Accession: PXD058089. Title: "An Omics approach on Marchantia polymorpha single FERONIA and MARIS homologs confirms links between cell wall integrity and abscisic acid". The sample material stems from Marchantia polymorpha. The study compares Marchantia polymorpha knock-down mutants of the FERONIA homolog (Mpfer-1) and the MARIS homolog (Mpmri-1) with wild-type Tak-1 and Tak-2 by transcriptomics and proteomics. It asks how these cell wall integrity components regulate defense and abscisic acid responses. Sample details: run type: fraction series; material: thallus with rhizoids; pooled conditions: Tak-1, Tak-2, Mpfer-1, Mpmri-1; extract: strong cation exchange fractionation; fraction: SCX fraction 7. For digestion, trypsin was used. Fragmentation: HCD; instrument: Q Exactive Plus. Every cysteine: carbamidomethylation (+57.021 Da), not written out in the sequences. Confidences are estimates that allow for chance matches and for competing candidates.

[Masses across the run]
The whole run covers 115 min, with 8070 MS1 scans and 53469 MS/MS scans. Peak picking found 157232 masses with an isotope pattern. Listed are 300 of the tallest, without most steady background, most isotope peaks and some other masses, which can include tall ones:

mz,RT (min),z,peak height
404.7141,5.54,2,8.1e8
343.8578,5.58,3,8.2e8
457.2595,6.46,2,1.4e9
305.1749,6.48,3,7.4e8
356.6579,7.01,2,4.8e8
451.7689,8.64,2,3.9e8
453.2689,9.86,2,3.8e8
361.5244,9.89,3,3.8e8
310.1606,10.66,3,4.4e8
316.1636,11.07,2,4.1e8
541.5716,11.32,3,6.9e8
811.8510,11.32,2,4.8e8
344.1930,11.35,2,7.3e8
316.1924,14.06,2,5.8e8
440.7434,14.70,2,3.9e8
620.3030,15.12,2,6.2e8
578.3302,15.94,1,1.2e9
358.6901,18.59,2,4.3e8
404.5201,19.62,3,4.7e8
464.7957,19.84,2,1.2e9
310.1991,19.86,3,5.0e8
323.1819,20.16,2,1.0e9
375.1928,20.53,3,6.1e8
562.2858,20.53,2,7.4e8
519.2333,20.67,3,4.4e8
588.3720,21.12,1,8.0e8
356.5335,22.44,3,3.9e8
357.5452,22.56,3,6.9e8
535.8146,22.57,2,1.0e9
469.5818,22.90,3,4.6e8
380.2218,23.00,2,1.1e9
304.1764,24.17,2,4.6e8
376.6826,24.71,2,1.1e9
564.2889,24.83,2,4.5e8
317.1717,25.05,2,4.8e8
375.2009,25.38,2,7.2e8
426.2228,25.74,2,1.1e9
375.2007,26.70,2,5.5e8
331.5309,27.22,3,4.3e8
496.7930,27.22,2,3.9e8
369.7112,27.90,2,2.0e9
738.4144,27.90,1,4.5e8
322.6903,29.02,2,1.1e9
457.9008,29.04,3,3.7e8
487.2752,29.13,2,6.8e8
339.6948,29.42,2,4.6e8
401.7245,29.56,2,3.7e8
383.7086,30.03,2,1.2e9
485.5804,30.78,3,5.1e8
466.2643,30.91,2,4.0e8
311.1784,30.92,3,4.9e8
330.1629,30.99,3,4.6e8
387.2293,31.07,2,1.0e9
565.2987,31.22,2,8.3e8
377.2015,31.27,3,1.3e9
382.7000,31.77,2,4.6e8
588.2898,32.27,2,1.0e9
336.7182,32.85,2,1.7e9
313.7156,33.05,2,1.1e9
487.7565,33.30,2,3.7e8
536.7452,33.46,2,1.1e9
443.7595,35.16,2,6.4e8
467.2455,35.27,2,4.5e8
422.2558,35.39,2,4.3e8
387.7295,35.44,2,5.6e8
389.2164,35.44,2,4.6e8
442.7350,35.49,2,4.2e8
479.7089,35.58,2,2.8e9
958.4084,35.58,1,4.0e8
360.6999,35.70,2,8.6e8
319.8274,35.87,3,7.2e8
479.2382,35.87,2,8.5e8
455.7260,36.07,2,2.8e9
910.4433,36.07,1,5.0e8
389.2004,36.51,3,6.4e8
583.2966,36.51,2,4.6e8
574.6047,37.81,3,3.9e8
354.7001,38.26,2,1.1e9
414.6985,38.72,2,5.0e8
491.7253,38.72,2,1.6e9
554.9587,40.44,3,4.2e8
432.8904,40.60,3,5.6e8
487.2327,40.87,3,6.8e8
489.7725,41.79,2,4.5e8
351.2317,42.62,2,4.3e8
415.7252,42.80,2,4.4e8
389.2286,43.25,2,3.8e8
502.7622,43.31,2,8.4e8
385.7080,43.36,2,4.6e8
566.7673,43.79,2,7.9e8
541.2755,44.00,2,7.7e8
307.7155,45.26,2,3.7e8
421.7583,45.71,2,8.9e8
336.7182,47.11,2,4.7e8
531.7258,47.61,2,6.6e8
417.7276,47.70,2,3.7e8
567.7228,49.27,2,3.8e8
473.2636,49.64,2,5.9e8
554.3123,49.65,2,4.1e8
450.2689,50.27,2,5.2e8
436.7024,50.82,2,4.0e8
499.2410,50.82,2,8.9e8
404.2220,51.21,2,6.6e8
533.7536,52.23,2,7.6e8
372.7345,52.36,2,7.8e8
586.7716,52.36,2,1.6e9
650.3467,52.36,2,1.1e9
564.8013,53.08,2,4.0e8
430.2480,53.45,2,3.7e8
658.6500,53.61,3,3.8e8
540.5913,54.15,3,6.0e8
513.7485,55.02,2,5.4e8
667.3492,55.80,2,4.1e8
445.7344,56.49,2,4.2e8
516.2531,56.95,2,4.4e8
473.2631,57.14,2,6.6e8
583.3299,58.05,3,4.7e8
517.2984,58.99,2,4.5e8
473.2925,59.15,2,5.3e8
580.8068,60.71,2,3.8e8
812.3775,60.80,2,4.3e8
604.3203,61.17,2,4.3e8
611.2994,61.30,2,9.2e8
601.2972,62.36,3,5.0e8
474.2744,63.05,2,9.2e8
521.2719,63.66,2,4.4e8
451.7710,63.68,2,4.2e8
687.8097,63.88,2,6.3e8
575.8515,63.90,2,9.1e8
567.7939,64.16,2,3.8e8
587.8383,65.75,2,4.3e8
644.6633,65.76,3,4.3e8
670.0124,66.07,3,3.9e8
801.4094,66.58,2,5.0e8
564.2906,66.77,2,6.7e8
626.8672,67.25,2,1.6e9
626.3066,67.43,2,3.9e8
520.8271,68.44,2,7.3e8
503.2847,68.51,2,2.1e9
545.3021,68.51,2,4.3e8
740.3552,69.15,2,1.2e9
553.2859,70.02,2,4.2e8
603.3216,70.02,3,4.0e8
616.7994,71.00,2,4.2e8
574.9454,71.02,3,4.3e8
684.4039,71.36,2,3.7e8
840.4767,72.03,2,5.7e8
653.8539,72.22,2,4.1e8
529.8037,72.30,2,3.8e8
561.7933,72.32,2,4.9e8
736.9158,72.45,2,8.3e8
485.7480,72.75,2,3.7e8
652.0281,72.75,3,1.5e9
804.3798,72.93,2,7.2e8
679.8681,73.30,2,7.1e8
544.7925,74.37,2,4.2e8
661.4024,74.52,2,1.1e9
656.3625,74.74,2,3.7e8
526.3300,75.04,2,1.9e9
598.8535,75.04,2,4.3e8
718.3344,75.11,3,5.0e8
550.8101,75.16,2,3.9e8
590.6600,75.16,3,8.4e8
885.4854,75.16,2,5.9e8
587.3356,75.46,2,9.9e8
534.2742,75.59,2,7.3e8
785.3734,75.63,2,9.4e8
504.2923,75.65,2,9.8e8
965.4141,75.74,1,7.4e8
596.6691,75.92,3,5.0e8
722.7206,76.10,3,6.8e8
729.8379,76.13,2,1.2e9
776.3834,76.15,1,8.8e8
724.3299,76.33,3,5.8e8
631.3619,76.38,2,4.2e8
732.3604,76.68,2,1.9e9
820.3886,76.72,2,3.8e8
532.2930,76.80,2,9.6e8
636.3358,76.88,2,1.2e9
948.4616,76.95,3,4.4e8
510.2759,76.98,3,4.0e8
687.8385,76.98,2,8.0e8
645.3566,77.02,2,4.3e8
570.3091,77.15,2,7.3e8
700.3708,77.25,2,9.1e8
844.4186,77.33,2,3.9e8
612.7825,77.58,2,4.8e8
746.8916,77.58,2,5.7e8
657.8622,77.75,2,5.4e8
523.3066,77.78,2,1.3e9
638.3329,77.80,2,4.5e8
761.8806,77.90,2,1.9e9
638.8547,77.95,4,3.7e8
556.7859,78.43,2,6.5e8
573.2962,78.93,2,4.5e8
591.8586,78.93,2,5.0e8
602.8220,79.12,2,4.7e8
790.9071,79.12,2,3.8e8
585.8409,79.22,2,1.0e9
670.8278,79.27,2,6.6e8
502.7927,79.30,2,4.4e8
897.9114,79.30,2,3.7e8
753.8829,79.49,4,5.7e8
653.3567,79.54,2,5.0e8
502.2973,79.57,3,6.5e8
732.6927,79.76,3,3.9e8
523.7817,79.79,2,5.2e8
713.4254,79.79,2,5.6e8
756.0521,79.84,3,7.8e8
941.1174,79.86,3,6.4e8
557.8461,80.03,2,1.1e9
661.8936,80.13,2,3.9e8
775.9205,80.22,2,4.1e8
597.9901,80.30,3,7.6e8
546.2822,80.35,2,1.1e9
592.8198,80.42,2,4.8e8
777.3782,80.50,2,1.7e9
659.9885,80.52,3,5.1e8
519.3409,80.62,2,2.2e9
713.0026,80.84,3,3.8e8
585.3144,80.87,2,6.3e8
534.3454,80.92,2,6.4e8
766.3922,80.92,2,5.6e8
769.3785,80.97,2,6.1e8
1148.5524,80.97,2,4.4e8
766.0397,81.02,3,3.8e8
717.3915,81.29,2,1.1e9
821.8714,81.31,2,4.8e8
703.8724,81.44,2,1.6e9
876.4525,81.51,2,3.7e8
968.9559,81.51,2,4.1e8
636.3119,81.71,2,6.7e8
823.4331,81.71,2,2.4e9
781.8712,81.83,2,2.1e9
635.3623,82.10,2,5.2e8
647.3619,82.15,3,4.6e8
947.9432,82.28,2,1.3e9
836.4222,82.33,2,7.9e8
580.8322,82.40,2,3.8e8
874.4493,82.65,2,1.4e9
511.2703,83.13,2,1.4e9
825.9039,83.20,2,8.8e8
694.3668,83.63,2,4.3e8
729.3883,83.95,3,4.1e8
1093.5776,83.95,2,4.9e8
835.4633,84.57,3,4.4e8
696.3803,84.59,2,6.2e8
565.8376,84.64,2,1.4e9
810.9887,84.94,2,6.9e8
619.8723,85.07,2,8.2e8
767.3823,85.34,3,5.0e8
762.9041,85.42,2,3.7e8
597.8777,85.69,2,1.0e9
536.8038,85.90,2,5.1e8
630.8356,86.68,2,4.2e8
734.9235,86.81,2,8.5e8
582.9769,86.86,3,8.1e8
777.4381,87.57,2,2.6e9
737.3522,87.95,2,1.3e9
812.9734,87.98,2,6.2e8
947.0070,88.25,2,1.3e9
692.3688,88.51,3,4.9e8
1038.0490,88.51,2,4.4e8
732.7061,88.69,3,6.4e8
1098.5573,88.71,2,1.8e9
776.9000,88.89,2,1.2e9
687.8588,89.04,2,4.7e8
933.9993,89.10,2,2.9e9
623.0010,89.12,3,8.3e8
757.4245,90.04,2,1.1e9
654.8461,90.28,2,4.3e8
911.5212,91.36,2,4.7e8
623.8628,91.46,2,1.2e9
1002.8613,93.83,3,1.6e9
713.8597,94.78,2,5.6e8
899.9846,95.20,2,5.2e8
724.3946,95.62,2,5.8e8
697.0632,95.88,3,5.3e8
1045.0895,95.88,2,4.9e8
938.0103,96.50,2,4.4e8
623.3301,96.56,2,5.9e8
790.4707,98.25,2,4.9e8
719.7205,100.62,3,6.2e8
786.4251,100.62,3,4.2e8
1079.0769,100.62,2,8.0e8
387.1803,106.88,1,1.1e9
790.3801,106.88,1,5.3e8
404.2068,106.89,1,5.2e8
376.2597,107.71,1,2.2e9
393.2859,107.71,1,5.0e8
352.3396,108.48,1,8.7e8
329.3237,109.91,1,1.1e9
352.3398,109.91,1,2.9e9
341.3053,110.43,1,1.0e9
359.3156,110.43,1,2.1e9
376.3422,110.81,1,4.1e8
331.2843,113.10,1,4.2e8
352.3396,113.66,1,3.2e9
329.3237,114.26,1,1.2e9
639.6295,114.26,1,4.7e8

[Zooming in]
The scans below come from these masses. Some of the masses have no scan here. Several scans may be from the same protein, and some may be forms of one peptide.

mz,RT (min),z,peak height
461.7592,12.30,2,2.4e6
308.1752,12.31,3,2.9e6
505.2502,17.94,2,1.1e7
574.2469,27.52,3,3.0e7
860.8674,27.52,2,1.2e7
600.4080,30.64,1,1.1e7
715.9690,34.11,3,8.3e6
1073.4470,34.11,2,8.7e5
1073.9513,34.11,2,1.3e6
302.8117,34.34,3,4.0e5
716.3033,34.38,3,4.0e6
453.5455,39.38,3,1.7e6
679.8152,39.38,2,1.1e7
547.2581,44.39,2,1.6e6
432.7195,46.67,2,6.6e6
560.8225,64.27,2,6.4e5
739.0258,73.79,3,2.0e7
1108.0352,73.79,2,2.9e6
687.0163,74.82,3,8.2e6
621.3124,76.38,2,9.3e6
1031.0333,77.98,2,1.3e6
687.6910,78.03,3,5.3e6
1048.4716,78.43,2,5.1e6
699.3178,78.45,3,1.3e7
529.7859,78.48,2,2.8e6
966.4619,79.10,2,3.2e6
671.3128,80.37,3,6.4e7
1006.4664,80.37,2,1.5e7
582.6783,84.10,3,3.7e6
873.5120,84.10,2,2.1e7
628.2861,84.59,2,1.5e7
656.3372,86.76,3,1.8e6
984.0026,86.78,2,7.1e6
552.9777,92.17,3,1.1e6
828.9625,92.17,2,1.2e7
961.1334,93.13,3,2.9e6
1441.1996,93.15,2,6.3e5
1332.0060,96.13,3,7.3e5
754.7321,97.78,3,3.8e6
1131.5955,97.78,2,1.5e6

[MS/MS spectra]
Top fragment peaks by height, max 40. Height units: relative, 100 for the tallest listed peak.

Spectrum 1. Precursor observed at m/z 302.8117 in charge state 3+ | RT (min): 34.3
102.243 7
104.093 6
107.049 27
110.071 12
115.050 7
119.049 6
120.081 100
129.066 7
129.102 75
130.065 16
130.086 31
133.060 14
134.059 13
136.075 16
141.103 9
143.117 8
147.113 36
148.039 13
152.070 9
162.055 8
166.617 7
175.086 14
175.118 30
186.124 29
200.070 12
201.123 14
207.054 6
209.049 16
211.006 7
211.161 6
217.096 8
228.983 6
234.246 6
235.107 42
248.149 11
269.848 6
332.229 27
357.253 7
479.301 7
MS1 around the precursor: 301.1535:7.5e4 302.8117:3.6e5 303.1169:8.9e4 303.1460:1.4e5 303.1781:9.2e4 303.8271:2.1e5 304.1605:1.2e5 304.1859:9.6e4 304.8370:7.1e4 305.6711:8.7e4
Top candidate: not identified

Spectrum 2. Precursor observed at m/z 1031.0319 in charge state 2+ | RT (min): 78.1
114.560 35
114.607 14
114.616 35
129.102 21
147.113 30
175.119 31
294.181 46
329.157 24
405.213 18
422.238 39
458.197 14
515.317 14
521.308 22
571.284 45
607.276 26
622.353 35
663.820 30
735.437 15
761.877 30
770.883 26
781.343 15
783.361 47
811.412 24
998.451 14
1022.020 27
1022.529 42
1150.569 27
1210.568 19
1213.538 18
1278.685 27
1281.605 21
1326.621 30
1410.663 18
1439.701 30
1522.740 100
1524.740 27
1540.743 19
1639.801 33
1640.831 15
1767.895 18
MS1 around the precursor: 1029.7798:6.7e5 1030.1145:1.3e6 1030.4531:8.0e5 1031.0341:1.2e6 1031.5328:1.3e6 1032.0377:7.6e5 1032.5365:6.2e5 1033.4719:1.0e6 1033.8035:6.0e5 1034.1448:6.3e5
Top candidate: RGDELPDSQSQLLTVQFK (confidence 0.99)
Source protein: EndoU domain-containing protein (Mp_5g04160, A0AAF6BET0)
Fragment assignments:
- 147.113: y1
- 294.181: y2
- 422.238: y3
- 521.308: y4
- 622.353: y5
- 735.437: y6
- 1278.685: y11
- 329.157: b3
- 458.197: b4
- 571.284: b5
- 783.361: b7
- 998.451: b9
- 1213.538: b11
- 607.276: b11++
- 1326.621: b12
- 663.820: b12++
- 1439.701: b13
- 1540.743: b14
- 770.883: b14++
- 1639.801: b15
- 1767.895: b16
- 129.102: y1-H2O
- 405.213: y3-NH3
- 1522.740: b14-H2O
- 761.877: b14-H2O++
- 811.412: b15-H2O++
- 1022.020: p-H2O++
- 1022.529: p-NH3++

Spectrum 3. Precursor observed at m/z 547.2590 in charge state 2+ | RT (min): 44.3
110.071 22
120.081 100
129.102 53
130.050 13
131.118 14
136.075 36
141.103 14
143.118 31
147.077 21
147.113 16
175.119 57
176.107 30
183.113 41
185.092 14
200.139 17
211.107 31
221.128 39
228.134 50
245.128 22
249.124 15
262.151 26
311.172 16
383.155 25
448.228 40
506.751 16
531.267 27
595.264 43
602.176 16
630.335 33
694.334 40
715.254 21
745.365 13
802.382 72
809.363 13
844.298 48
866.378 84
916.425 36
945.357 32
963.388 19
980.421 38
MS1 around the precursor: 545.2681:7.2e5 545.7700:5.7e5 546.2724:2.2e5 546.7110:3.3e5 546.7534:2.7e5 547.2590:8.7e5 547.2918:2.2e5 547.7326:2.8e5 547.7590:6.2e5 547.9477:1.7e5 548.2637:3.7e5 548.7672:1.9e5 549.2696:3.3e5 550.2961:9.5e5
Top candidate: LNGDVM(ox)WSR (confidence 0.99)
Source protein: RRM domain-containing protein (AXG93_2016s1180, A0A176VWD4)
Fragment assignments:
- 175.119: y1
- 262.151: y2
- 448.228: y3
- 595.264: y4
- 694.334: y5
- 809.363: y6
- 866.378: y7
- 980.421: y8
- 228.134: b2
- 245.128: y2-NH3
- 531.267: y4-CH4SO
- 630.335: y5-CH4SO
- 745.365: y6-CH4SO
- 802.382: y7-CH4SO
- 916.425: y8-CH4SO
- 963.388: y8-NH3
- 211.107: b2-NH3
- 383.155: b4-NH3
- 200.139: a2

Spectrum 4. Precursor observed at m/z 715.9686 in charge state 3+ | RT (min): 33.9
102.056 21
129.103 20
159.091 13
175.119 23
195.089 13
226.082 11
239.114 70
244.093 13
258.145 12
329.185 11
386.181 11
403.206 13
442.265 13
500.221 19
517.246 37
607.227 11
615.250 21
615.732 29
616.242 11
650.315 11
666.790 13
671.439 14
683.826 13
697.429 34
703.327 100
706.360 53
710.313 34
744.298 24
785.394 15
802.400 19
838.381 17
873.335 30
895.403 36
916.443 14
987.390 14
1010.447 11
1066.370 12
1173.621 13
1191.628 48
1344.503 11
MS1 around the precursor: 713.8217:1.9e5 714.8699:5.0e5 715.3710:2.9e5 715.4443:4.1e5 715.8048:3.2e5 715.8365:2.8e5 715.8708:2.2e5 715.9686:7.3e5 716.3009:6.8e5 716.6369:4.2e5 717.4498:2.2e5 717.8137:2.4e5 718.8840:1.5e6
Top candidate: RNDNDEEGGNENVWNNNR (confidence 0.99)
Source protein: EndoU domain-containing protein (Mp_5g04160, A0AAF6BET0)
Fragment assignments:
- 175.119: y1
- 403.206: y3
- 517.246: y4
- 703.327: y5
- 802.400: y6
- 916.443: y7
- 386.181: b3
- 500.221: b4
- 615.250: b5
- 744.298: b6
- 873.335: b7
- 987.390: b9
- 615.732: b11++
- 1344.503: b12
- 607.227: b11-NH3++
- 226.082: int(NE-H2O)
- 244.093: int(NE)
- 102.056: immonium E
- 159.091: immonium W

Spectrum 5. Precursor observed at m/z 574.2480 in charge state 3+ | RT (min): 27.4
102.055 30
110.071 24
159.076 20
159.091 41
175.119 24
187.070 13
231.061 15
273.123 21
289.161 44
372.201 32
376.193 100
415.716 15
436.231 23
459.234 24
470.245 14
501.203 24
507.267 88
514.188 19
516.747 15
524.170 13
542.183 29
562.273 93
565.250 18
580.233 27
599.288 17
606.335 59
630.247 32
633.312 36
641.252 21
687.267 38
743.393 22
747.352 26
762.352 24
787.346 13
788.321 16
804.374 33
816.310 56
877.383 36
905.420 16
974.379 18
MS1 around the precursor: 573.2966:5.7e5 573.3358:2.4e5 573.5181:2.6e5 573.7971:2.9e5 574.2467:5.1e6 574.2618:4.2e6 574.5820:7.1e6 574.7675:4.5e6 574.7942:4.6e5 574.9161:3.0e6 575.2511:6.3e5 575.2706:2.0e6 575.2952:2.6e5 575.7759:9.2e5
Top candidate: RDDNEGETGNAWSGGR (confidence 0.99)
Source protein: EndoU domain-containing protein (Mp_5g04160, A0AAF6BET0)
Fragment assignments:
- 175.119: y1
- 289.161: y3
- 376.193: y4
- 562.273: y5
- 633.312: y6
- 747.352: y7
- 804.374: y8
- 905.420: y9
- 501.203: b4
- 630.247: b5
- 687.267: b6
- 816.310: b7
- 974.379: b9
- 580.233: b11++
- 273.123: y5-NH3++
- 787.346: y8-NH3
- 788.321: a7
- 159.076: int(TG)
- 187.070: int(EG)
- 102.055: immonium E
- 159.091: immonium W
Likely co-fragmented peptide: DDSSHVAFGGR (2+, m/z 574.26): b2 231.061, y4 436.231, y5 507.267, b5 542.183, y6 606.335, b6 641.252, y7 743.393

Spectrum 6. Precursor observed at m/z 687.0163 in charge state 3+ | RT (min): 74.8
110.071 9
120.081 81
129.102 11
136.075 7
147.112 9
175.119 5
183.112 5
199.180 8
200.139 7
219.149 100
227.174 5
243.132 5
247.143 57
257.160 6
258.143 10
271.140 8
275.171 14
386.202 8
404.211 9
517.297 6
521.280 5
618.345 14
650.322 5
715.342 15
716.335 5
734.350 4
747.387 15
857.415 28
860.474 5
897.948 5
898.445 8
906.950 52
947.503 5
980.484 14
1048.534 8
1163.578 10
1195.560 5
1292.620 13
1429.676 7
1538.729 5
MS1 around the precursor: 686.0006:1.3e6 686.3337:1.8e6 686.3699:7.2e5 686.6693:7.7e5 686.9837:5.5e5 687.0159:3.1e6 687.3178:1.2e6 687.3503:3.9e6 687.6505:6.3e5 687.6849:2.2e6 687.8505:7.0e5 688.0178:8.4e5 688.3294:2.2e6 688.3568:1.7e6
Top candidate: VFVGNLHEDTSIETLEQK (confidence 0.99)
Source protein: RRM domain-containing protein (AXG93_2016s1180, A0A176VWD4)
Fragment assignments:
- 147.112: y1
- 275.171: y2
- 404.211: y3
- 517.297: y4
- 618.345: y5
- 747.387: y6
- 860.474: y7
- 947.503: y8
- 1163.578: y10
- 1292.620: y11
- 1429.676: y12
- 715.342: y12++
- 857.415: y15++
- 906.950: y16++
- 980.484: y17++
- 247.143: b2
- 129.102: y1-H2O
- 257.160: y2-H2O
- 258.143: y2-NH3
- 386.202: y3-H2O
- 897.948: y16-H2O++
- 898.445: y16-NH3++
- 219.149: a2
- 243.132: int(IE)
- 271.140: int(VGN)
- 110.071: immonium H
- 120.081: immonium F

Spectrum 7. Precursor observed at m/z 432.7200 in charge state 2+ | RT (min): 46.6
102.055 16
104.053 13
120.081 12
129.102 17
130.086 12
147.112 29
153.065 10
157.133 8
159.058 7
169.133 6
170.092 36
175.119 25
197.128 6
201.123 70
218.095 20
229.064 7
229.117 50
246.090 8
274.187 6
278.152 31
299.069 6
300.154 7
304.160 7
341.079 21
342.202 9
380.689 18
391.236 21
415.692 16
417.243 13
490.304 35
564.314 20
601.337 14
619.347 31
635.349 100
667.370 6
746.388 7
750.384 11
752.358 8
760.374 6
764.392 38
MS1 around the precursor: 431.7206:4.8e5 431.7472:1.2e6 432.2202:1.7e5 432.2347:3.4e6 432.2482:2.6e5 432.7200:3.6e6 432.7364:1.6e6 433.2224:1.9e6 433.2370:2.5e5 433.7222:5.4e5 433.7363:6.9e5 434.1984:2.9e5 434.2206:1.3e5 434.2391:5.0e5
Top candidate: NMEVLMK (confidence 0.99)
Source protein: 3-dehydroquinate synthase (AXG93_4324s1570, A0A176W020)
Fragment assignments:
- 147.112: y1
- 278.152: y2
- 391.236: y3
- 490.304: y4
- 619.347: y5
- 750.384: y6
- 246.090: b2
- 129.102: y1-H2O
- 130.086: y1-NH3
- 601.337: y5-H2O
- 229.064: b2-NH3
- 218.095: a2
- 342.202: int(EVL)
- 102.055: immonium E
- 104.053: immonium M

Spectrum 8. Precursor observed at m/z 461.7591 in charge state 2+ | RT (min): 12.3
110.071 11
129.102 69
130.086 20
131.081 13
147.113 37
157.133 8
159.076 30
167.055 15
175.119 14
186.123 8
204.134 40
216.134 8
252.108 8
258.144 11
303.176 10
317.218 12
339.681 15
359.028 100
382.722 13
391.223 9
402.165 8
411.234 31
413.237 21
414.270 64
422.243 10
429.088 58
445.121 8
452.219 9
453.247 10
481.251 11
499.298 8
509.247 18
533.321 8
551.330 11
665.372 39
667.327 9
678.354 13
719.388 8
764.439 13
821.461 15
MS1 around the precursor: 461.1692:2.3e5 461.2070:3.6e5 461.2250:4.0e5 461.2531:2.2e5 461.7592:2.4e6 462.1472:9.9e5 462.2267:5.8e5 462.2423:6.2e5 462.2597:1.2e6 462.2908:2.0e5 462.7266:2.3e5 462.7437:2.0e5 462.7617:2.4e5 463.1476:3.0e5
Top candidate: TGVNHPLGK (confidence 0.99)
Source protein: 3-dehydroquinate synthase (AXG93_4324s1570, A0A176W020)
Fragment assignments:
- 147.113: y1
- 204.134: y2
- 317.218: y3
- 414.270: y4
- 551.330: y5
- 665.372: y6
- 764.439: y7
- 382.722: y7++
- 821.461: y8
- 411.234: y8++
- 159.076: b2
- 258.144: b3
- 509.247: b5
- 719.388: b7
- 129.102: y1-H2O
- 130.086: y1-NH3
- 186.123: y2-H2O
- 131.081: a2
- 481.251: a5
- 453.247: p-NH3++
- 252.108: int(NH)
- 110.071: immonium H

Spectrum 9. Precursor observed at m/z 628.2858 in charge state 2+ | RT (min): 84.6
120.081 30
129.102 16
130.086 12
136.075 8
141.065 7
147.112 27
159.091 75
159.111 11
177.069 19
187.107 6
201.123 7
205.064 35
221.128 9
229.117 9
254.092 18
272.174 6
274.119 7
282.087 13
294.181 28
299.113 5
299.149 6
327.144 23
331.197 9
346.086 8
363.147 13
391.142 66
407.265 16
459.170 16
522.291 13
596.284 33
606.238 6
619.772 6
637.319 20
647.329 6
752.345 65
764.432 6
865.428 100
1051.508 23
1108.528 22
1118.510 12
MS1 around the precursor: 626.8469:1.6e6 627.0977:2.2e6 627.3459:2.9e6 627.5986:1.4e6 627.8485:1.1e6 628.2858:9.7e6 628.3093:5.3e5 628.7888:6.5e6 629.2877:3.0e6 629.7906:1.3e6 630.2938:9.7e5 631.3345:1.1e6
Top candidate: M(ox)GWIDDDLFK (confidence 0.99)
Source protein: 3-dehydroquinate synthase (AXG93_4324s1570, A0A176W020)
Fragment assignments:
- 147.112: y1
- 294.181: y2
- 407.265: y3
- 522.291: y4
- 637.319: y5
- 752.345: y6
- 865.428: y7
- 1051.508: y8
- 1108.528: y9
- 205.064: b2
- 391.142: b3
- 129.102: y1-H2O
- 130.086: y1-NH3
- 141.065: b2-CH4SO
- 327.144: b3-CH4SO
- 177.069: a2
- 363.147: a3
- 596.284: p-CH4SO++
- 619.772: p-NH3++
- 201.123: int(ID-CO)
- 229.117: int(ID)
- 346.086: int(DDD)
- 459.170: int(IDDD)
- 120.081: immonium F
- 159.091: immonium W

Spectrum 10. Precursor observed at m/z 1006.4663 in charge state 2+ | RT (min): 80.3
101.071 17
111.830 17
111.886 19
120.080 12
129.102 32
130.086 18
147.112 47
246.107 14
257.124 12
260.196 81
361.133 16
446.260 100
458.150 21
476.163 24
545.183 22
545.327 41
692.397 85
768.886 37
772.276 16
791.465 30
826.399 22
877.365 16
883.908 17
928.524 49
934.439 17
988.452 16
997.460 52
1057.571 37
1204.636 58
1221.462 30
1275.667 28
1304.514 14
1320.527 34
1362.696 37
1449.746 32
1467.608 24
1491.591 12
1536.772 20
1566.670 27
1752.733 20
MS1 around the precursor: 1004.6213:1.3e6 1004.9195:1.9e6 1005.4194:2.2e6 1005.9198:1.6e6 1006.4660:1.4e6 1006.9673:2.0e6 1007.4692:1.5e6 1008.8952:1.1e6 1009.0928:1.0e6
Top candidate: SGTDDSSSAFEHVFVGEIK (confidence 0.99)
Source protein: EndoU domain-containing protein (Mp_5g04160, A0AAF6BET0)
Fragment assignments:
- 147.112: y1
- 260.196: y2
- 446.260: y4
- 545.327: y5
- 692.397: y6
- 791.465: y7
- 928.524: y8
- 1057.571: y9
- 1204.636: y10
- 1275.667: y11
- 1362.696: y12
- 1449.746: y13
- 1536.772: y14
- 768.886: y14++
- 826.399: y15++
- 883.908: y16++
- 934.439: y17++
- 246.107: b3
- 361.133: b4
- 476.163: b5
- 1221.462: b12
- 1320.527: b13
- 1467.608: b14
- 1566.670: b15
- 1752.733: b17
- 129.102: y1-H2O
- 130.086: y1-NH3
- 458.150: b5-H2O
- 545.183: b6-H2O
- 997.460: p-H2O++
- 120.080: immonium F

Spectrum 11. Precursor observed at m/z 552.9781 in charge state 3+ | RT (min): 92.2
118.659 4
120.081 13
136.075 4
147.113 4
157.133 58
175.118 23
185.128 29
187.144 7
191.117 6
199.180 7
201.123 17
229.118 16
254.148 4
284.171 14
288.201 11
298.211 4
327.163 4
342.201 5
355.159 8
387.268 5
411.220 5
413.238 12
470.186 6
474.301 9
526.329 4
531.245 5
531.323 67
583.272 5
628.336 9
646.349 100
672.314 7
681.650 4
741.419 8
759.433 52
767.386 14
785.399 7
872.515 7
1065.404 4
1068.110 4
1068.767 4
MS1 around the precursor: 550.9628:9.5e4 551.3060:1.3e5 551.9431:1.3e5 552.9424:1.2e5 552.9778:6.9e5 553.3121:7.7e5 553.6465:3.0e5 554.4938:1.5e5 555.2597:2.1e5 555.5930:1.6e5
Top candidate: AILDLDGSILDGSVIR (confidence 0.99)
Source protein: RRM domain-containing protein (AXG93_2016s1180, A0A176VWD4)
Fragment assignments:
- 175.118: y1
- 288.201: y2
- 387.268: y3
- 474.301: y4
- 531.323: y5
- 646.349: y6
- 759.433: y7
- 872.515: y8
- 185.128: b2
- 298.211: b3
- 413.238: b4
- 785.399: b8
- 628.336: y6-H2O
- 741.419: y7-H2O
- 767.386: b8-H2O
- 157.133: a2
- 201.123: int(SI)
- 229.118: int(LD)
- 342.201: int(ILD)

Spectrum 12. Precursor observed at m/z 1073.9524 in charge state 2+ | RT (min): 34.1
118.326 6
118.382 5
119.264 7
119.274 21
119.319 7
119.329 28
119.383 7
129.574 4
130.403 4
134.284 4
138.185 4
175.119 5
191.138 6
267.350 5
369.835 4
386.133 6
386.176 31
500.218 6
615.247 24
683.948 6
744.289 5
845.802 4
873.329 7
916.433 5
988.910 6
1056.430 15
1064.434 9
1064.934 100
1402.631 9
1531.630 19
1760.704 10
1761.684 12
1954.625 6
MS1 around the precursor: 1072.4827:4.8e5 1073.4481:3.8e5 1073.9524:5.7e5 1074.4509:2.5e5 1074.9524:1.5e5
Top candidate: RNDNDEEGGNENVWNNNR as its M+1 isotope (confidence 0.90)
Source protein: EndoU domain-containing protein (Mp_5g04160, A0AAF6BET0)
Fragment assignments:
- 175.119: y1
- 916.433: y7
- 1402.631: y12
- 1531.630: y13
- 1760.704: y15
- 386.176: b3
- 500.218: b4
- 615.247: b5
- 744.289: b6
- 873.329: b7
- 1064.434: p-H2O++
- 1064.934: p-NH3++

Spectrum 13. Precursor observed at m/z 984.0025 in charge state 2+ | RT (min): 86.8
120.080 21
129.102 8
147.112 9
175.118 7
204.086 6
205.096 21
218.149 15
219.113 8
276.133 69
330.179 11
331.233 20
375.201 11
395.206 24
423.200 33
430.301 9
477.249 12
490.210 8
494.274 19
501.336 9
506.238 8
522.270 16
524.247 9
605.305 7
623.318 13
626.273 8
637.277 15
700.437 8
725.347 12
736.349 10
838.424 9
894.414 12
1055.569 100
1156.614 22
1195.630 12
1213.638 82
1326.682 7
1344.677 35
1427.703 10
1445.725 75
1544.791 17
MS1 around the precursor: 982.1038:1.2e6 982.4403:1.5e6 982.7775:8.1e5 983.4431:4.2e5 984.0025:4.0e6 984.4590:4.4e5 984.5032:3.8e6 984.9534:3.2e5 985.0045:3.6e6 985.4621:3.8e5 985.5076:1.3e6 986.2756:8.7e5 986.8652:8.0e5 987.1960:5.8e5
Top candidate: GFAFVTMGTPEEAQAVIAK (confidence 0.99)
Source protein: RRM domain-containing protein (AXG93_2016s1180, A0A176VWD4)
Fragment assignments:
- 147.112: y1
- 218.149: y2
- 331.233: y3
- 430.301: y4
- 501.336: y5
- 700.437: y7
- 1055.569: y10
- 1156.614: y11
- 1213.638: y12
- 1344.677: y13
- 1445.725: y14
- 1544.791: y15
- 205.096: b2
- 276.133: b3
- 423.200: b4
- 522.270: b5
- 623.318: b6
- 129.102: y1-H2O
- 1195.630: y12-H2O
- 1427.703: y14-H2O
- 605.305: b6-H2O
- 736.349: b7-H2O
- 894.414: b9-H2O
- 395.206: a4
- 494.274: a5
- 219.113: int(FA)
- 626.273: int(PEEAQA)
- 120.080: immonium F

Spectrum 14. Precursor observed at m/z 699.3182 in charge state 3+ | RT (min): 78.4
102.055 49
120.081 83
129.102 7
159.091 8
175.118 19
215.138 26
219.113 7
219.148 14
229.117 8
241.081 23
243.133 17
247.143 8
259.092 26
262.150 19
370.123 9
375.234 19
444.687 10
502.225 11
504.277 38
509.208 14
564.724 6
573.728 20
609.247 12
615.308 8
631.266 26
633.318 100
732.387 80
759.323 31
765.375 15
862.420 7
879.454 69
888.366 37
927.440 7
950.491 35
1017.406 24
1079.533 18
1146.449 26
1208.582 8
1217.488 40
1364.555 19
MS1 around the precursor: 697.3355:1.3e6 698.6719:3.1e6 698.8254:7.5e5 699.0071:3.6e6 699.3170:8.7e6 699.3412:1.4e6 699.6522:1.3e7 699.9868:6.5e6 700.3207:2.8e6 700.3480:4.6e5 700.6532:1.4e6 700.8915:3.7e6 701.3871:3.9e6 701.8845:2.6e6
Top candidate: SREEEQEEEAFVEEISR (confidence 0.99)
Source protein: EndoU domain-containing protein (Mp_5g04160, A0AAF6BET0)
Fragment assignments:
- 175.118: y1
- 262.150: y2
- 375.234: y3
- 504.277: y4
- 633.318: y5
- 732.387: y6
- 879.454: y7
- 950.491: y8
- 1079.533: y9
- 1208.582: y10
- 502.225: b4
- 631.266: b5
- 759.323: b6
- 888.366: b7
- 444.687: b7++
- 1017.406: b8
- 509.208: b8++
- 1146.449: b9
- 573.728: b9++
- 1217.488: b10
- 609.247: b10++
- 1364.555: b11
- 615.308: y5-H2O
- 862.420: y7-NH3
- 564.724: b9-H2O++
- 215.138: int(EI-CO)
- 219.113: int(AF)
- 219.148: int(FV-CO)
- 229.117: int(VE)
- 241.081: int(EE-H2O)
- 243.133: int(EI)
- 247.143: int(FV)
- 259.092: int(EE)
- 102.055: immonium E
- 120.081: immonium F

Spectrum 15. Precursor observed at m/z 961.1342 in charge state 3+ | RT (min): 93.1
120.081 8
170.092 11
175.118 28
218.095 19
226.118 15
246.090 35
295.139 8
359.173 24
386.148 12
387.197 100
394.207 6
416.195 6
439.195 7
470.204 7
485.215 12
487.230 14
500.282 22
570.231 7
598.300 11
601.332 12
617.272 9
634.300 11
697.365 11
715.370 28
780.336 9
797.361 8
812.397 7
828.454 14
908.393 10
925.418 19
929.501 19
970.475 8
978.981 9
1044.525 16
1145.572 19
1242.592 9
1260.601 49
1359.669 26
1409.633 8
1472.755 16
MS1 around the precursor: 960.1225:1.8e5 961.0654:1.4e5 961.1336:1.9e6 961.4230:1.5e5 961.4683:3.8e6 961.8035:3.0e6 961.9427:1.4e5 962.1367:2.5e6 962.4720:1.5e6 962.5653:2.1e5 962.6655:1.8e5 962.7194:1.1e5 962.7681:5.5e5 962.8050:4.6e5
Top candidate: NMIGAFYQPQCVLVDTDTLNTLPDR (confidence 0.99)
Source protein: 3-dehydroquinate synthase (AXG93_4324s1570, A0A176W020)
Fragment assignments:
- 175.118: y1
- 387.197: y3
- 500.282: y4
- 601.332: y5
- 715.370: y6
- 828.454: y7
- 929.501: y8
- 1044.525: y9
- 1145.572: y10
- 1260.601: y11
- 1359.669: y12
- 1472.755: y13
- 978.981: y17++
- 246.090: b2
- 359.173: b3
- 416.195: b4
- 487.230: b5
- 634.300: b6
- 797.361: b7
- 925.418: b8
- 1409.633: b12
- 697.365: y6-H2O
- 1242.592: y11-H2O
- 970.475: y17-NH3++
- 470.204: b5-NH3
- 617.272: b6-NH3
- 780.336: b7-NH3
- 908.393: b8-NH3
- 218.095: a2
- 226.118: int(QP)
- 386.148: int(PQC)
- 439.195: int(FYQ)
- 485.215: int(PQCV)
- 598.300: int(PQCVL)
- 120.081: immonium F

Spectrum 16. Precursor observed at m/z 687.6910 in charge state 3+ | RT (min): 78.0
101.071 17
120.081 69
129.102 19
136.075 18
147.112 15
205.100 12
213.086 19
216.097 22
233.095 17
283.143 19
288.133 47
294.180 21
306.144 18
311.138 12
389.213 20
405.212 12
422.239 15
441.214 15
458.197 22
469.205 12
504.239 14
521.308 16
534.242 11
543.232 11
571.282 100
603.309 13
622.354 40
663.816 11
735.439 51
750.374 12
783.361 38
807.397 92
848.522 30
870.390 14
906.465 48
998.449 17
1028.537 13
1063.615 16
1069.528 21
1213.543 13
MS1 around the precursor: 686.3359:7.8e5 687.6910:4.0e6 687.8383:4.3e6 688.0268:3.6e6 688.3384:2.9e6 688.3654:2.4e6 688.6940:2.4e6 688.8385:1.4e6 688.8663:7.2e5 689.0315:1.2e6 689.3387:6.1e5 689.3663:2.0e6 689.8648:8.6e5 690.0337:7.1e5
The same neutral mass as scan 2, at another charge and at about the same time. Shared peaks include that scan's b11, b12++, y1, y2, y3, y4, y5 and y6.
Top candidate: RGDELPDSQSQLLTVQFK (confidence 0.99)
Source protein: EndoU domain-containing protein (Mp_5g04160, A0AAF6BET0)
Fragment assignments:
- 147.112: y1
- 294.180: y2
- 422.239: y3
- 521.308: y4
- 622.354: y5
- 735.439: y6
- 848.522: y7
- 1063.615: y9
- 458.197: b4
- 571.282: b5
- 783.361: b7
- 870.390: b8
- 998.449: b9
- 1213.543: b11
- 663.816: b12++
- 129.102: y1-H2O
- 405.212: y3-NH3
- 534.242: b10-H2O++
- 213.086: int(PD)
- 216.097: int(SQ)
- 101.071: immonium Q
- 120.081: immonium F
Likely co-fragmented peptide: GTFYVGFVDGANK (2+, m/z 687.84): b3 306.144, y4 389.213, b4 469.205, y5 504.239, y6 603.309, y7 750.374, y8 807.397, y9 906.465, y10 1069.528

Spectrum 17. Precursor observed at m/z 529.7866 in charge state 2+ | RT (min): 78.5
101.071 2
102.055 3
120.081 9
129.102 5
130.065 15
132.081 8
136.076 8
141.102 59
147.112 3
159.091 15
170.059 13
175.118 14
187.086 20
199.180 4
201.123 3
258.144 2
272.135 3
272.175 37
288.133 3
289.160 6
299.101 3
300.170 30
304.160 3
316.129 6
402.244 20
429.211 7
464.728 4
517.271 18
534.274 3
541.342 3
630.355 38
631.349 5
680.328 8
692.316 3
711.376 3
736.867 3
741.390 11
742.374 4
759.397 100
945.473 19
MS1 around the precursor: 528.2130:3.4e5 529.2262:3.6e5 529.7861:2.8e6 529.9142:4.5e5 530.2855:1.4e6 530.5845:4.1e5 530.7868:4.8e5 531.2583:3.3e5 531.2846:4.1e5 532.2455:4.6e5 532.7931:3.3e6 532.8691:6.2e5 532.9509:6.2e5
Top candidate: LWELDINR (confidence 0.99)
Source protein: EndoU domain-containing protein (Mp_5g04160, A0AAF6BET0)
Fragment assignments:
- 175.118: y1
- 289.160: y2
- 402.244: y3
- 517.271: y4
- 630.355: y5
- 759.397: y6
- 945.473: y7
- 300.170: b2
- 429.211: b3
- 272.135: y2-NH3
- 741.390: y6-H2O
- 742.374: y6-NH3
- 464.728: y7-NH3++
- 272.175: a2
- 288.133: int(WE-CO)
- 316.129: int(WE)
- 102.055: immonium E
- 159.091: immonium W

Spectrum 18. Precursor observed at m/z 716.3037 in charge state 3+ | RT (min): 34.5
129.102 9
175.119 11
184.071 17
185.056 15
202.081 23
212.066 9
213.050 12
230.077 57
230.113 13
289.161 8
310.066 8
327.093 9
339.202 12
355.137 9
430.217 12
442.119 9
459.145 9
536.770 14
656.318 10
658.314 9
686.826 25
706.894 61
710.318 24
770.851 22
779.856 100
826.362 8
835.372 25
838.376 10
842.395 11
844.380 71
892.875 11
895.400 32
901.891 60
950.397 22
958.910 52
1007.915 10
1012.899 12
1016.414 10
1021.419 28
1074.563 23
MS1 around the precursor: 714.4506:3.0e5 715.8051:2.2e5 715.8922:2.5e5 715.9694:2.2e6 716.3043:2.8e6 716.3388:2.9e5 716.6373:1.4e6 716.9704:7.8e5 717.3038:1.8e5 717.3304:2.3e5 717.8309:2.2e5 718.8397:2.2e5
Top candidate: NDNDEEGGNENVWNNNRR as its M+1 isotope (confidence 0.99)
Source protein: EndoU domain-containing protein (Mp_5g04160, A0AAF6BET0)
Fragment assignments:
- 175.119: y1
- 430.217: y6++
- 536.770: y8++
- 658.314: y10++
- 686.826: y11++
- 779.856: y13++
- 844.380: y14++
- 901.891: y15++
- 958.910: y16++
- 230.077: b2
- 459.145: b4
- 656.318: y5-NH3
- 842.395: y6-NH3
- 770.851: y13-H2O++
- 835.372: y14-H2O++
- 950.397: y16-NH3++
- 1007.915: y17-NH3++
- 212.066: b2-H2O
- 213.050: b2-NH3
- 327.093: b3-NH3
- 442.119: b4-NH3
- 202.081: a2

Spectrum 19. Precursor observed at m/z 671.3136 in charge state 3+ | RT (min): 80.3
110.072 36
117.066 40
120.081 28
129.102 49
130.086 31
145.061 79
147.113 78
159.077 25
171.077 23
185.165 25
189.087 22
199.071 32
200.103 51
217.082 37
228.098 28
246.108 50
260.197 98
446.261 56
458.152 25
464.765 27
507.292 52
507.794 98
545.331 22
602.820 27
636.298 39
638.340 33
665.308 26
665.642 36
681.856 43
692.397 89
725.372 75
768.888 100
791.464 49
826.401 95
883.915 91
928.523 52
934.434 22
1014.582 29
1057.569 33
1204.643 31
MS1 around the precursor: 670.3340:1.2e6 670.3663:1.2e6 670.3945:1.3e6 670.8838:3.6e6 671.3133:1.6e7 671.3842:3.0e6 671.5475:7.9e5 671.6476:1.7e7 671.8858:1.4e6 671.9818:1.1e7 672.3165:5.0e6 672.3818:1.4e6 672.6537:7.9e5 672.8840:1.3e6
The same neutral mass as scan 10, at another charge and at about the same time. Recurring here: scan 10's y7, y8, y9, y10, y14++, y15++, y16++ and y17++.
Top candidate: SGTDDSSSAFEHVFVGEIK (confidence 0.99)
Source protein: EndoU domain-containing protein (Mp_5g04160, A0AAF6BET0)
Fragment assignments:
- 147.113: y1
- 260.197: y2
- 446.261: y4
- 545.331: y5
- 692.397: y6
- 791.464: y7
- 928.523: y8
- 464.765: y8++
- 1057.569: y9
- 1204.643: y10
- 602.820: y10++
- 638.340: y11++
- 681.856: y12++
- 725.372: y13++
- 768.888: y14++
- 826.401: y15++
- 883.915: y16++
- 934.434: y17++
- 145.061: b2
- 246.108: b3
- 129.102: y1-H2O
- 130.086: y1-NH3
- 228.098: b3-H2O
- 458.152: b5-H2O
- 117.066: a2
- 665.308: p-H2O+++
- 665.642: p-NH3+++
- 159.077: int(GT)
- 189.087: int(TD-CO)
- 199.071: int(TD-H2O)
- 217.082: int(TD)
- 110.072: immonium H
- 120.081: immonium F

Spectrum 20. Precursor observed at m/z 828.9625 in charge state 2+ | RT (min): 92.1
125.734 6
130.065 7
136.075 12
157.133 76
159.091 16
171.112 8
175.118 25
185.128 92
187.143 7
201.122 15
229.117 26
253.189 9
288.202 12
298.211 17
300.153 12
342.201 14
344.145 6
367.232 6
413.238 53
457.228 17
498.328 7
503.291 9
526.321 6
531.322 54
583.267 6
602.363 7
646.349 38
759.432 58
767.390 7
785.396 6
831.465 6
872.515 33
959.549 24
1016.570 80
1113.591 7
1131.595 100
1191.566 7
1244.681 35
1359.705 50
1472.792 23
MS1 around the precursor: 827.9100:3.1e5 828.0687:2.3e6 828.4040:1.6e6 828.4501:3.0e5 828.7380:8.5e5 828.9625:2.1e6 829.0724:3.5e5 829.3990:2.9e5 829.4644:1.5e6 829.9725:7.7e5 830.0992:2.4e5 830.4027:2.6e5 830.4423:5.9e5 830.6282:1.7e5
The same neutral mass as scan 11, at another charge and at about the same time. Shared peaks include scan 11's b4, b8, y1, y2, y5, y6, y7 and y8.
Top candidate: AILDLDGSILDGSVIR (confidence 0.99)
Source protein: RRM domain-containing protein (AXG93_2016s1180, A0A176VWD4)
Fragment assignments:
- 175.118: y1
- 288.202: y2
- 531.322: y5
- 646.349: y6
- 759.432: y7
- 872.515: y8
- 959.549: y9
- 1016.570: y10
- 1131.595: y11
- 1244.681: y12
- 1359.705: y13
- 1472.792: y14
- 185.128: b2
- 298.211: b3
- 413.238: b4
- 526.321: b5
- 785.396: b8
- 1113.591: y11-H2O
- 767.390: b8-H2O
- 157.133: a2
- 498.328: a5
- 201.122: int(SI)
- 229.117: int(LD)
- 342.201: int(ILD)
- 344.145: int(DLD)
- 457.228: int(LDLD)

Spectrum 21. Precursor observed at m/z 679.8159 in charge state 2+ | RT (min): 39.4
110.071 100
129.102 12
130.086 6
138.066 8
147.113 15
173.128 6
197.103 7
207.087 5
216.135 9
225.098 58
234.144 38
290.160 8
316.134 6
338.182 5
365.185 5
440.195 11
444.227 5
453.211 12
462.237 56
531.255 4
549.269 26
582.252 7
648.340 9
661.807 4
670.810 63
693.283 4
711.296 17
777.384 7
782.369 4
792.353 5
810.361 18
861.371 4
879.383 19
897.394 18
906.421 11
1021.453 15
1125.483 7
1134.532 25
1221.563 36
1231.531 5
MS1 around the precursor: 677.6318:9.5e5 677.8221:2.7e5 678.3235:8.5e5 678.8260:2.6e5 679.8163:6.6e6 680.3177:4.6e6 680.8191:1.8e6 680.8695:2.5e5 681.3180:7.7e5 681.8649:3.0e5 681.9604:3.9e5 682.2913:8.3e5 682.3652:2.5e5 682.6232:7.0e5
Top candidate: HSLDEEVSPMSK (confidence 0.99)
Source protein: RRM domain-containing protein (AXG93_2016s1180, A0A176VWD4)
Fragment assignments:
- 147.113: y1
- 234.144: y2
- 365.185: y3
- 462.237: y4
- 549.269: y5
- 648.340: y6
- 777.384: y7
- 906.421: y8
- 1021.453: y9
- 1134.532: y10
- 1221.563: y11
- 225.098: b2
- 338.182: b3
- 453.211: b4
- 582.252: b5
- 711.296: b6
- 810.361: b7
- 897.394: b8
- 1125.483: b10
- 129.102: y1-H2O
- 130.086: y1-NH3
- 216.135: y2-H2O
- 444.227: y4-H2O
- 531.255: y5-H2O
- 207.087: b2-H2O
- 693.283: b6-H2O
- 792.353: b7-H2O
- 879.383: b8-H2O
- 440.195: b8-H2O++
- 197.103: a2
- 782.369: a7
- 670.810: p-H2O++
- 316.134: int(SPM)
- 110.071: immonium H

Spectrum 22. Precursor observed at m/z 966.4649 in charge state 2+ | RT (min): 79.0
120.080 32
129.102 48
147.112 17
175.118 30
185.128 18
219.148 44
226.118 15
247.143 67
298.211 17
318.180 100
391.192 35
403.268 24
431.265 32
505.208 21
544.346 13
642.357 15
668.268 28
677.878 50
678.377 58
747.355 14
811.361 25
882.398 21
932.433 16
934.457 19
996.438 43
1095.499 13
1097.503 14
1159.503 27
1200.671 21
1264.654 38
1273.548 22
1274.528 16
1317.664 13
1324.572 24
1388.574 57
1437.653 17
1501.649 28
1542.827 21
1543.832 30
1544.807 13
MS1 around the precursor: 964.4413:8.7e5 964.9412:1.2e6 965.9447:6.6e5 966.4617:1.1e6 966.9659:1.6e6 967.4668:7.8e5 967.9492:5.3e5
Top candidate: FVALLDNYNASM(ox)SVSER (confidence 0.99)
Source protein: EndoU domain-containing protein (Mp_5g04160, A0AAF6BET0)
Fragment assignments:
- 175.118: y1
- 391.192: y3
- 811.361: y7
- 882.398: y8
- 996.438: y9
- 1159.503: y10
- 1273.548: y11
- 1388.574: y12
- 1501.649: y13
- 247.143: b2
- 318.180: b3
- 431.265: b4
- 544.346: b5
- 1095.499: y10-CH4SO
- 1324.572: y12-CH4SO
- 1437.653: y13-CH4SO
- 219.148: a2
- 403.268: a4
- 934.457: p-CH4SO++
- 185.128: int(AL)
- 298.211: int(ALL)
- 120.080: immonium F

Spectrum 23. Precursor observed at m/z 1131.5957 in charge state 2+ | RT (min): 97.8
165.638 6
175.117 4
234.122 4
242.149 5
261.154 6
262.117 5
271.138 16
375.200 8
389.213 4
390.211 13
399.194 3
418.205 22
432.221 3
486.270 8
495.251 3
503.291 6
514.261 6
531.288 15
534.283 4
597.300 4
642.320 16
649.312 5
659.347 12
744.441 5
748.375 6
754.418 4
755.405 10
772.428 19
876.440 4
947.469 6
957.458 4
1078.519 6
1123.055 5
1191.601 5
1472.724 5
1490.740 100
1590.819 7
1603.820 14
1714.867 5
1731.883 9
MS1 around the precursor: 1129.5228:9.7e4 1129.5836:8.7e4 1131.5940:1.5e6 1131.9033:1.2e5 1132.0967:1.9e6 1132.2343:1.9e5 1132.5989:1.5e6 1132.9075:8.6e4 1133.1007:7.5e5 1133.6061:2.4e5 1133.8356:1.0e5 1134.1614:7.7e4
Top candidate: GVNFIQIPTTLMAQVDSSVGGK (confidence 0.99)
Source protein: 3-dehydroquinate synthase (AXG93_4324s1570, A0A176W020)
Fragment assignments:
- 261.154: y3
- 534.283: y6
- 649.312: y7
- 748.375: y8
- 876.440: y9
- 947.469: y10
- 1078.519: y11
- 1191.601: y12
- 1490.740: y15
- 1603.820: y16
- 1731.883: y17
- 271.138: b3
- 418.205: b4
- 531.288: b5
- 659.347: b6
- 772.428: b7
- 1472.724: y15-H2O
- 1714.867: y17-NH3
- 514.261: b5-NH3
- 642.320: b6-NH3
- 754.418: b7-H2O
- 755.405: b7-NH3
- 390.211: a4
- 503.291: a5
- 234.122: int(NF-CO)
- 242.149: int(IQ)
- 262.117: int(NF)
- 375.200: int(NFI)
- 389.213: int(FIQ)

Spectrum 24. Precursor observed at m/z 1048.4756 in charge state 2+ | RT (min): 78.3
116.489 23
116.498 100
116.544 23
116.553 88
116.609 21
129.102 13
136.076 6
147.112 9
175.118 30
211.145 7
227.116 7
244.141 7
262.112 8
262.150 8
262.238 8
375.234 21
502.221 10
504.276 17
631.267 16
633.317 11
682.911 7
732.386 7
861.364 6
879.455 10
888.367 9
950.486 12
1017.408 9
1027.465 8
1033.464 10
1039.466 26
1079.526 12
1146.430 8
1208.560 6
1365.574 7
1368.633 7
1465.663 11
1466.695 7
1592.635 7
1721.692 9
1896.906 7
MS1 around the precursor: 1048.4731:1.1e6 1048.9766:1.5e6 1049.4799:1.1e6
Same neutral mass as scan 14, at another charge and at about the same time. Shared peaks include that scan's y3, y4, y5, y6, y7, y8, y9 and y10.
Top candidate: SREEEQEEEAFVEEISR (confidence 0.99)
Source protein: EndoU domain-containing protein (Mp_5g04160, A0AAF6BET0)
Fragment assignments:
- 175.118: y1
- 262.150: y2
- 375.234: y3
- 504.276: y4
- 633.317: y5
- 732.386: y6
- 879.455: y7
- 950.486: y8
- 1079.526: y9
- 1208.560: y10
- 1465.663: y12
- 244.141: b2
- 502.221: b4
- 631.267: b5
- 888.367: b7
- 1017.408: b8
- 1721.692: b14
- 861.364: b14++
- 227.116: b2-NH3
- 1039.466: p-H2O++

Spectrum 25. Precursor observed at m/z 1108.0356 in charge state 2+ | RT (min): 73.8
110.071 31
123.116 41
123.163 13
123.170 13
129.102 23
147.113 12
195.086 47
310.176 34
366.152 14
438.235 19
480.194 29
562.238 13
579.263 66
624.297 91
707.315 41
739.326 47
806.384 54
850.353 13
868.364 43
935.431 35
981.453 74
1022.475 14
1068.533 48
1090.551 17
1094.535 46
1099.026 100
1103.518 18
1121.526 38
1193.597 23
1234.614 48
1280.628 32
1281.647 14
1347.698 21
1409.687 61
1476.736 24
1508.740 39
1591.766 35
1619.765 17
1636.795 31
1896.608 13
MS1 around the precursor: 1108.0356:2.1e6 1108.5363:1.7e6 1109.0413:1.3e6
Top candidate: HGGNNVQVESVILEDGEQYK (confidence 0.98)
Source protein: 3-dehydroquinate synthase (AXG93_4324s1570, A0A176W020)
Fragment assignments:
- 147.113: y1
- 310.176: y2
- 438.235: y3
- 624.297: y5
- 739.326: y6
- 868.364: y7
- 981.453: y8
- 1094.535: y9
- 1193.597: y10
- 1280.628: y11
- 1409.687: y12
- 1508.740: y13
- 1636.795: y14
- 195.086: b2
- 366.152: b4
- 480.194: b5
- 579.263: b6
- 707.315: b7
- 806.384: b8
- 935.431: b9
- 1022.475: b10
- 1121.526: b11
- 1234.614: b12
- 1347.698: b13
- 1476.736: b14
- 1591.766: b15
- 129.102: y1-H2O
- 850.353: y7-H2O
- 1619.765: y14-NH3
- 562.238: b6-NH3
- 1103.518: b11-H2O
- 1099.026: p-H2O++
- 110.071: immonium H

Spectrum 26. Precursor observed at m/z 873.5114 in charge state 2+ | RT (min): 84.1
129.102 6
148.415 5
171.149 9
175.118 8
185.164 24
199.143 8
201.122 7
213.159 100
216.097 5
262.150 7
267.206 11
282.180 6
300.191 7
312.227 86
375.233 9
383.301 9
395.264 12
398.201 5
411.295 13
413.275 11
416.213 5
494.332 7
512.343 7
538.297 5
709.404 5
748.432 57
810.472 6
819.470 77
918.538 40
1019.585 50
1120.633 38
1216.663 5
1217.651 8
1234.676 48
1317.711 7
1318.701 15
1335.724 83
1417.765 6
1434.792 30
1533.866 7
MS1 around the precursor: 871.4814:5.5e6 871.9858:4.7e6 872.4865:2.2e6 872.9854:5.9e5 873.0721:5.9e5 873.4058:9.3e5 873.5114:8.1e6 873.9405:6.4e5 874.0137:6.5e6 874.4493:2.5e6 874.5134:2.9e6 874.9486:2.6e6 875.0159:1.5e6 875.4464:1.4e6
Top candidate: VLVVTNTTVAPLYLSR (confidence 0.99)
Source protein: 3-dehydroquinate synthase (AXG93_4324s1570, A0A176W020)
Fragment assignments:
- 175.118: y1
- 262.150: y2
- 375.233: y3
- 538.297: y4
- 748.432: y6
- 819.470: y7
- 918.538: y8
- 1019.585: y9
- 1120.633: y10
- 1234.676: y11
- 1335.724: y12
- 1434.792: y13
- 1533.866: y14
- 213.159: b2
- 312.227: b3
- 411.295: b4
- 512.343: b5
- 1216.663: y11-H2O
- 1217.651: y11-NH3
- 1317.711: y12-H2O
- 1318.701: y12-NH3
- 1417.765: y13-NH3
- 494.332: b5-H2O
- 810.472: b8-H2O
- 185.164: a2
- 383.301: a4
- 171.149: int(VV-CO)
- 199.143: int(VV)
- 201.122: int(VT)
- 216.097: int(TN)
- 282.180: int(APL)
- 300.191: int(VVT)
- 413.275: int(LVVT)
- 416.213: int(VTNT)

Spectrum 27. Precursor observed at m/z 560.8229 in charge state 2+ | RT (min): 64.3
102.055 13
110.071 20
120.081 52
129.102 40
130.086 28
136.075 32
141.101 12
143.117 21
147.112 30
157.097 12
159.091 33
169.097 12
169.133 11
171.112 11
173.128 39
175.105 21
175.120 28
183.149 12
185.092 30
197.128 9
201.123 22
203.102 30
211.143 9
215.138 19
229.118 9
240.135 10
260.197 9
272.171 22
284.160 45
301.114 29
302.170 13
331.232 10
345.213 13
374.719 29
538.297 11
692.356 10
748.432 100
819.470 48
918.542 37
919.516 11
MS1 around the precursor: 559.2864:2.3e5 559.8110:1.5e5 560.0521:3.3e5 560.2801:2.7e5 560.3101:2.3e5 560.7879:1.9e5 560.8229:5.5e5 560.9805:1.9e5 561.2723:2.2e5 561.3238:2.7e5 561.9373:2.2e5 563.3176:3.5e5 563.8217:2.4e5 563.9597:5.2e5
Compared with scan 26, the neutral mass is about 625.38 Da lighter. Recurring here: that scan's y1, y4, y6, y7 and y8.
Top candidate: TTVAPLYLSR (confidence 0.99)
Source protein: 3-dehydroquinate synthase (AXG93_4324s1570, A0A176W020)
Fragment assignments:
- 175.120: y1
- 538.297: y4
- 748.432: y6
- 374.719: y6++
- 819.470: y7
- 918.542: y8
- 203.102: b2
- 302.170: b3
- 185.092: b2-H2O
- 284.160: b3-H2O
- 175.105: a2
- 141.101: int(AP-CO)
- 143.117: int(VA-CO)
- 169.097: int(AP)
- 171.112: int(VA)
- 173.128: int(TV-CO)
- 183.149: int(PL-CO)
- 201.123: int(TV)
- 211.143: int(PL)
- 136.075: immonium Y

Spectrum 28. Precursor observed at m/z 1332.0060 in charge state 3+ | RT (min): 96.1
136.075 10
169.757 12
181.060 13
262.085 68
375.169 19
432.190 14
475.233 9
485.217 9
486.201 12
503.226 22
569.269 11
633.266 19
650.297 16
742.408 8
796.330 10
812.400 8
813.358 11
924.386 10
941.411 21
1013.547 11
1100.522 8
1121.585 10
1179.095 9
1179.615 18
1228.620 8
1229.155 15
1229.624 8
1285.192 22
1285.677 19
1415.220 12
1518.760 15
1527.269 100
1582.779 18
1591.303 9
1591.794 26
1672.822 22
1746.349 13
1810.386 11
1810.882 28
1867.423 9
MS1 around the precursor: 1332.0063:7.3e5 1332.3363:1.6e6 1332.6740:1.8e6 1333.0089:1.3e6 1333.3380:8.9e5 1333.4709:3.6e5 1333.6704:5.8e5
Top candidate: NM(ox)IGAFYQPQCVLVDTDTLNTLPDRELASGVAEVIK (confidence 0.90)
Source protein: 3-dehydroquinate synthase (AXG93_4324s1570, A0A176W020)
Fragment assignments:
- 742.408: y14++
- 1013.547: y19++
- 1121.585: y21++
- 1179.095: y22++
- 1285.192: y24++
- 1527.269: y28++
- 1591.303: y29++
- 1810.386: y33++
- 262.085: b2
- 375.169: b3
- 432.190: b4
- 503.226: b5
- 650.297: b6
- 813.358: b7
- 941.411: b8
- 1518.760: y28-NH3++
- 1582.779: y29-NH3++
- 485.217: b5-H2O
- 486.201: b5-NH3
- 633.266: b6-NH3
- 796.330: b7-NH3
- 924.386: b8-NH3
- 475.233: a5
- 136.075: immonium Y
- 1591.794: y29++ iso1
- 1810.882: y33++ iso1

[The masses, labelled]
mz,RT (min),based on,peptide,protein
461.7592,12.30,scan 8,TGVNHPLGK,3-dehydroquinate synthase (A0A176W020)
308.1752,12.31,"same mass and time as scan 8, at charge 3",TGVNHPLGK,3-dehydroquinate synthase (A0A176W020)
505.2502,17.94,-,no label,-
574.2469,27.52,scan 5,RDDNEGETGNAWSGGR,EndoU domain-containing protein (A0AAF6BET0)
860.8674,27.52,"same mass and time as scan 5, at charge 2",RDDNEGETGNAWSGGR,EndoU domain-containing protein (A0AAF6BET0)
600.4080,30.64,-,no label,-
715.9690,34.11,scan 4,RNDNDEEGGNENVWNNNR,EndoU domain-containing protein (A0AAF6BET0)
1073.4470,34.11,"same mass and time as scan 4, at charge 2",RNDNDEEGGNENVWNNNR,EndoU domain-containing protein (A0AAF6BET0)
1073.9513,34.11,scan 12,RNDNDEEGGNENVWNNNR as its M+1 isotope,EndoU domain-containing protein (A0AAF6BET0)
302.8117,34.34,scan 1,no label,-
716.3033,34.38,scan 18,NDNDEEGGNENVWNNNRR as its M+1 isotope,EndoU domain-containing protein (A0AAF6BET0)
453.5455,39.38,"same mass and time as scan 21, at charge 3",HSLDEEVSPMSK,RRM domain-containing protein (A0A176VWD4)
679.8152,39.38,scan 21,HSLDEEVSPMSK,RRM domain-containing protein (A0A176VWD4)
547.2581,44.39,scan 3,LNGDVM(ox)WSR,RRM domain-containing protein (A0A176VWD4)
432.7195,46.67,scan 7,NMEVLMK,3-dehydroquinate synthase (A0A176W020)
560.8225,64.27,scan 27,TTVAPLYLSR,3-dehydroquinate synthase (A0A176W020)
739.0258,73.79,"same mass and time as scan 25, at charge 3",HGGNNVQVESVILEDGEQYK,3-dehydroquinate synthase (A0A176W020)
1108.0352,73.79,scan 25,HGGNNVQVESVILEDGEQYK,3-dehydroquinate synthase (A0A176W020)
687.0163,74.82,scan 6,VFVGNLHEDTSIETLEQK,RRM domain-containing protein (A0A176VWD4)
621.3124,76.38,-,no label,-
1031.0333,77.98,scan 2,RGDELPDSQSQLLTVQFK,EndoU domain-containing protein (A0AAF6BET0)
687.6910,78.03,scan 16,RGDELPDSQSQLLTVQFK,EndoU domain-containing protein (A0AAF6BET0)
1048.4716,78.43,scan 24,SREEEQEEEAFVEEISR,EndoU domain-containing protein (A0AAF6BET0)
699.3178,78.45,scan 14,SREEEQEEEAFVEEISR,EndoU domain-containing protein (A0AAF6BET0)
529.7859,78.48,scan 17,LWELDINR,EndoU domain-containing protein (A0AAF6BET0)
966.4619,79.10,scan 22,FVALLDNYNASM(ox)SVSER,EndoU domain-containing protein (A0AAF6BET0)
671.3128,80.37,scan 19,SGTDDSSSAFEHVFVGEIK,EndoU domain-containing protein (A0AAF6BET0)
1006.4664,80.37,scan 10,SGTDDSSSAFEHVFVGEIK,EndoU domain-containing protein (A0AAF6BET0)
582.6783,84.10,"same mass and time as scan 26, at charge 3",VLVVTNTTVAPLYLSR,3-dehydroquinate synthase (A0A176W020)
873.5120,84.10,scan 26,VLVVTNTTVAPLYLSR,3-dehydroquinate synthase (A0A176W020)
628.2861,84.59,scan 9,M(ox)GWIDDDLFK,3-dehydroquinate synthase (A0A176W020)
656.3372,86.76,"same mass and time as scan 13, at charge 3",GFAFVTMGTPEEAQAVIAK,RRM domain-containing protein (A0A176VWD4)
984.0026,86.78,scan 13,GFAFVTMGTPEEAQAVIAK,RRM domain-containing protein (A0A176VWD4)
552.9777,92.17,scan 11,AILDLDGSILDGSVIR,RRM domain-containing protein (A0A176VWD4)
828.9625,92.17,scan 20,AILDLDGSILDGSVIR,RRM domain-containing protein (A0A176VWD4)
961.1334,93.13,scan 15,NMIGAFYQPQCVLVDTDTLNTLPDR,3-dehydroquinate synthase (A0A176W020)
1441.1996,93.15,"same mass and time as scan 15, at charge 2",NMIGAFYQPQCVLVDTDTLNTLPDR,3-dehydroquinate synthase (A0A176W020)
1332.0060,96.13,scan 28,NM(ox)IGAFYQPQCVLVDTDTLNTLPDRELASGVAEVIK,3-dehydroquinate synthase (A0A176W020)
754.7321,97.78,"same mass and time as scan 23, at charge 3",GVNFIQIPTTLMAQVDSSVGGK,3-dehydroquinate synthase (A0A176W020)
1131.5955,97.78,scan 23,GVNFIQIPTTLMAQVDSSVGGK,3-dehydroquinate synthase (A0A176W020)

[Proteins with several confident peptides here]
- Scans 2, 4, 5, 10, 12, 14, 16, 17, 18, 19, 22 and 24: 8 peptides of EndoU domain-containing protein (Mp_5g04160, A0AAF6BET0). These scans cover residues 27-45, 59-74, 217-224, 269-285, 287-303, 342-360 and 398-415 of its 480 residues.
- Scans 3, 6, 11, 13, 20 and 21: 5 peptides of RRM domain-containing protein (AXG93_2016s1180, A0A176VWD4). These scans cover residues 158-169, 259-286, 319-336 and 374-389 of its 399 residues.
- Scans 7, 8, 9, 15, 23, 25, 26, 27 and 28: 9 peptides of 3-dehydroquinate synthase (AXG93_4324s1570, A0A176W020). These scans cover residues 140-155, 162-188, 226-292 and 387-396 of its 491 residues.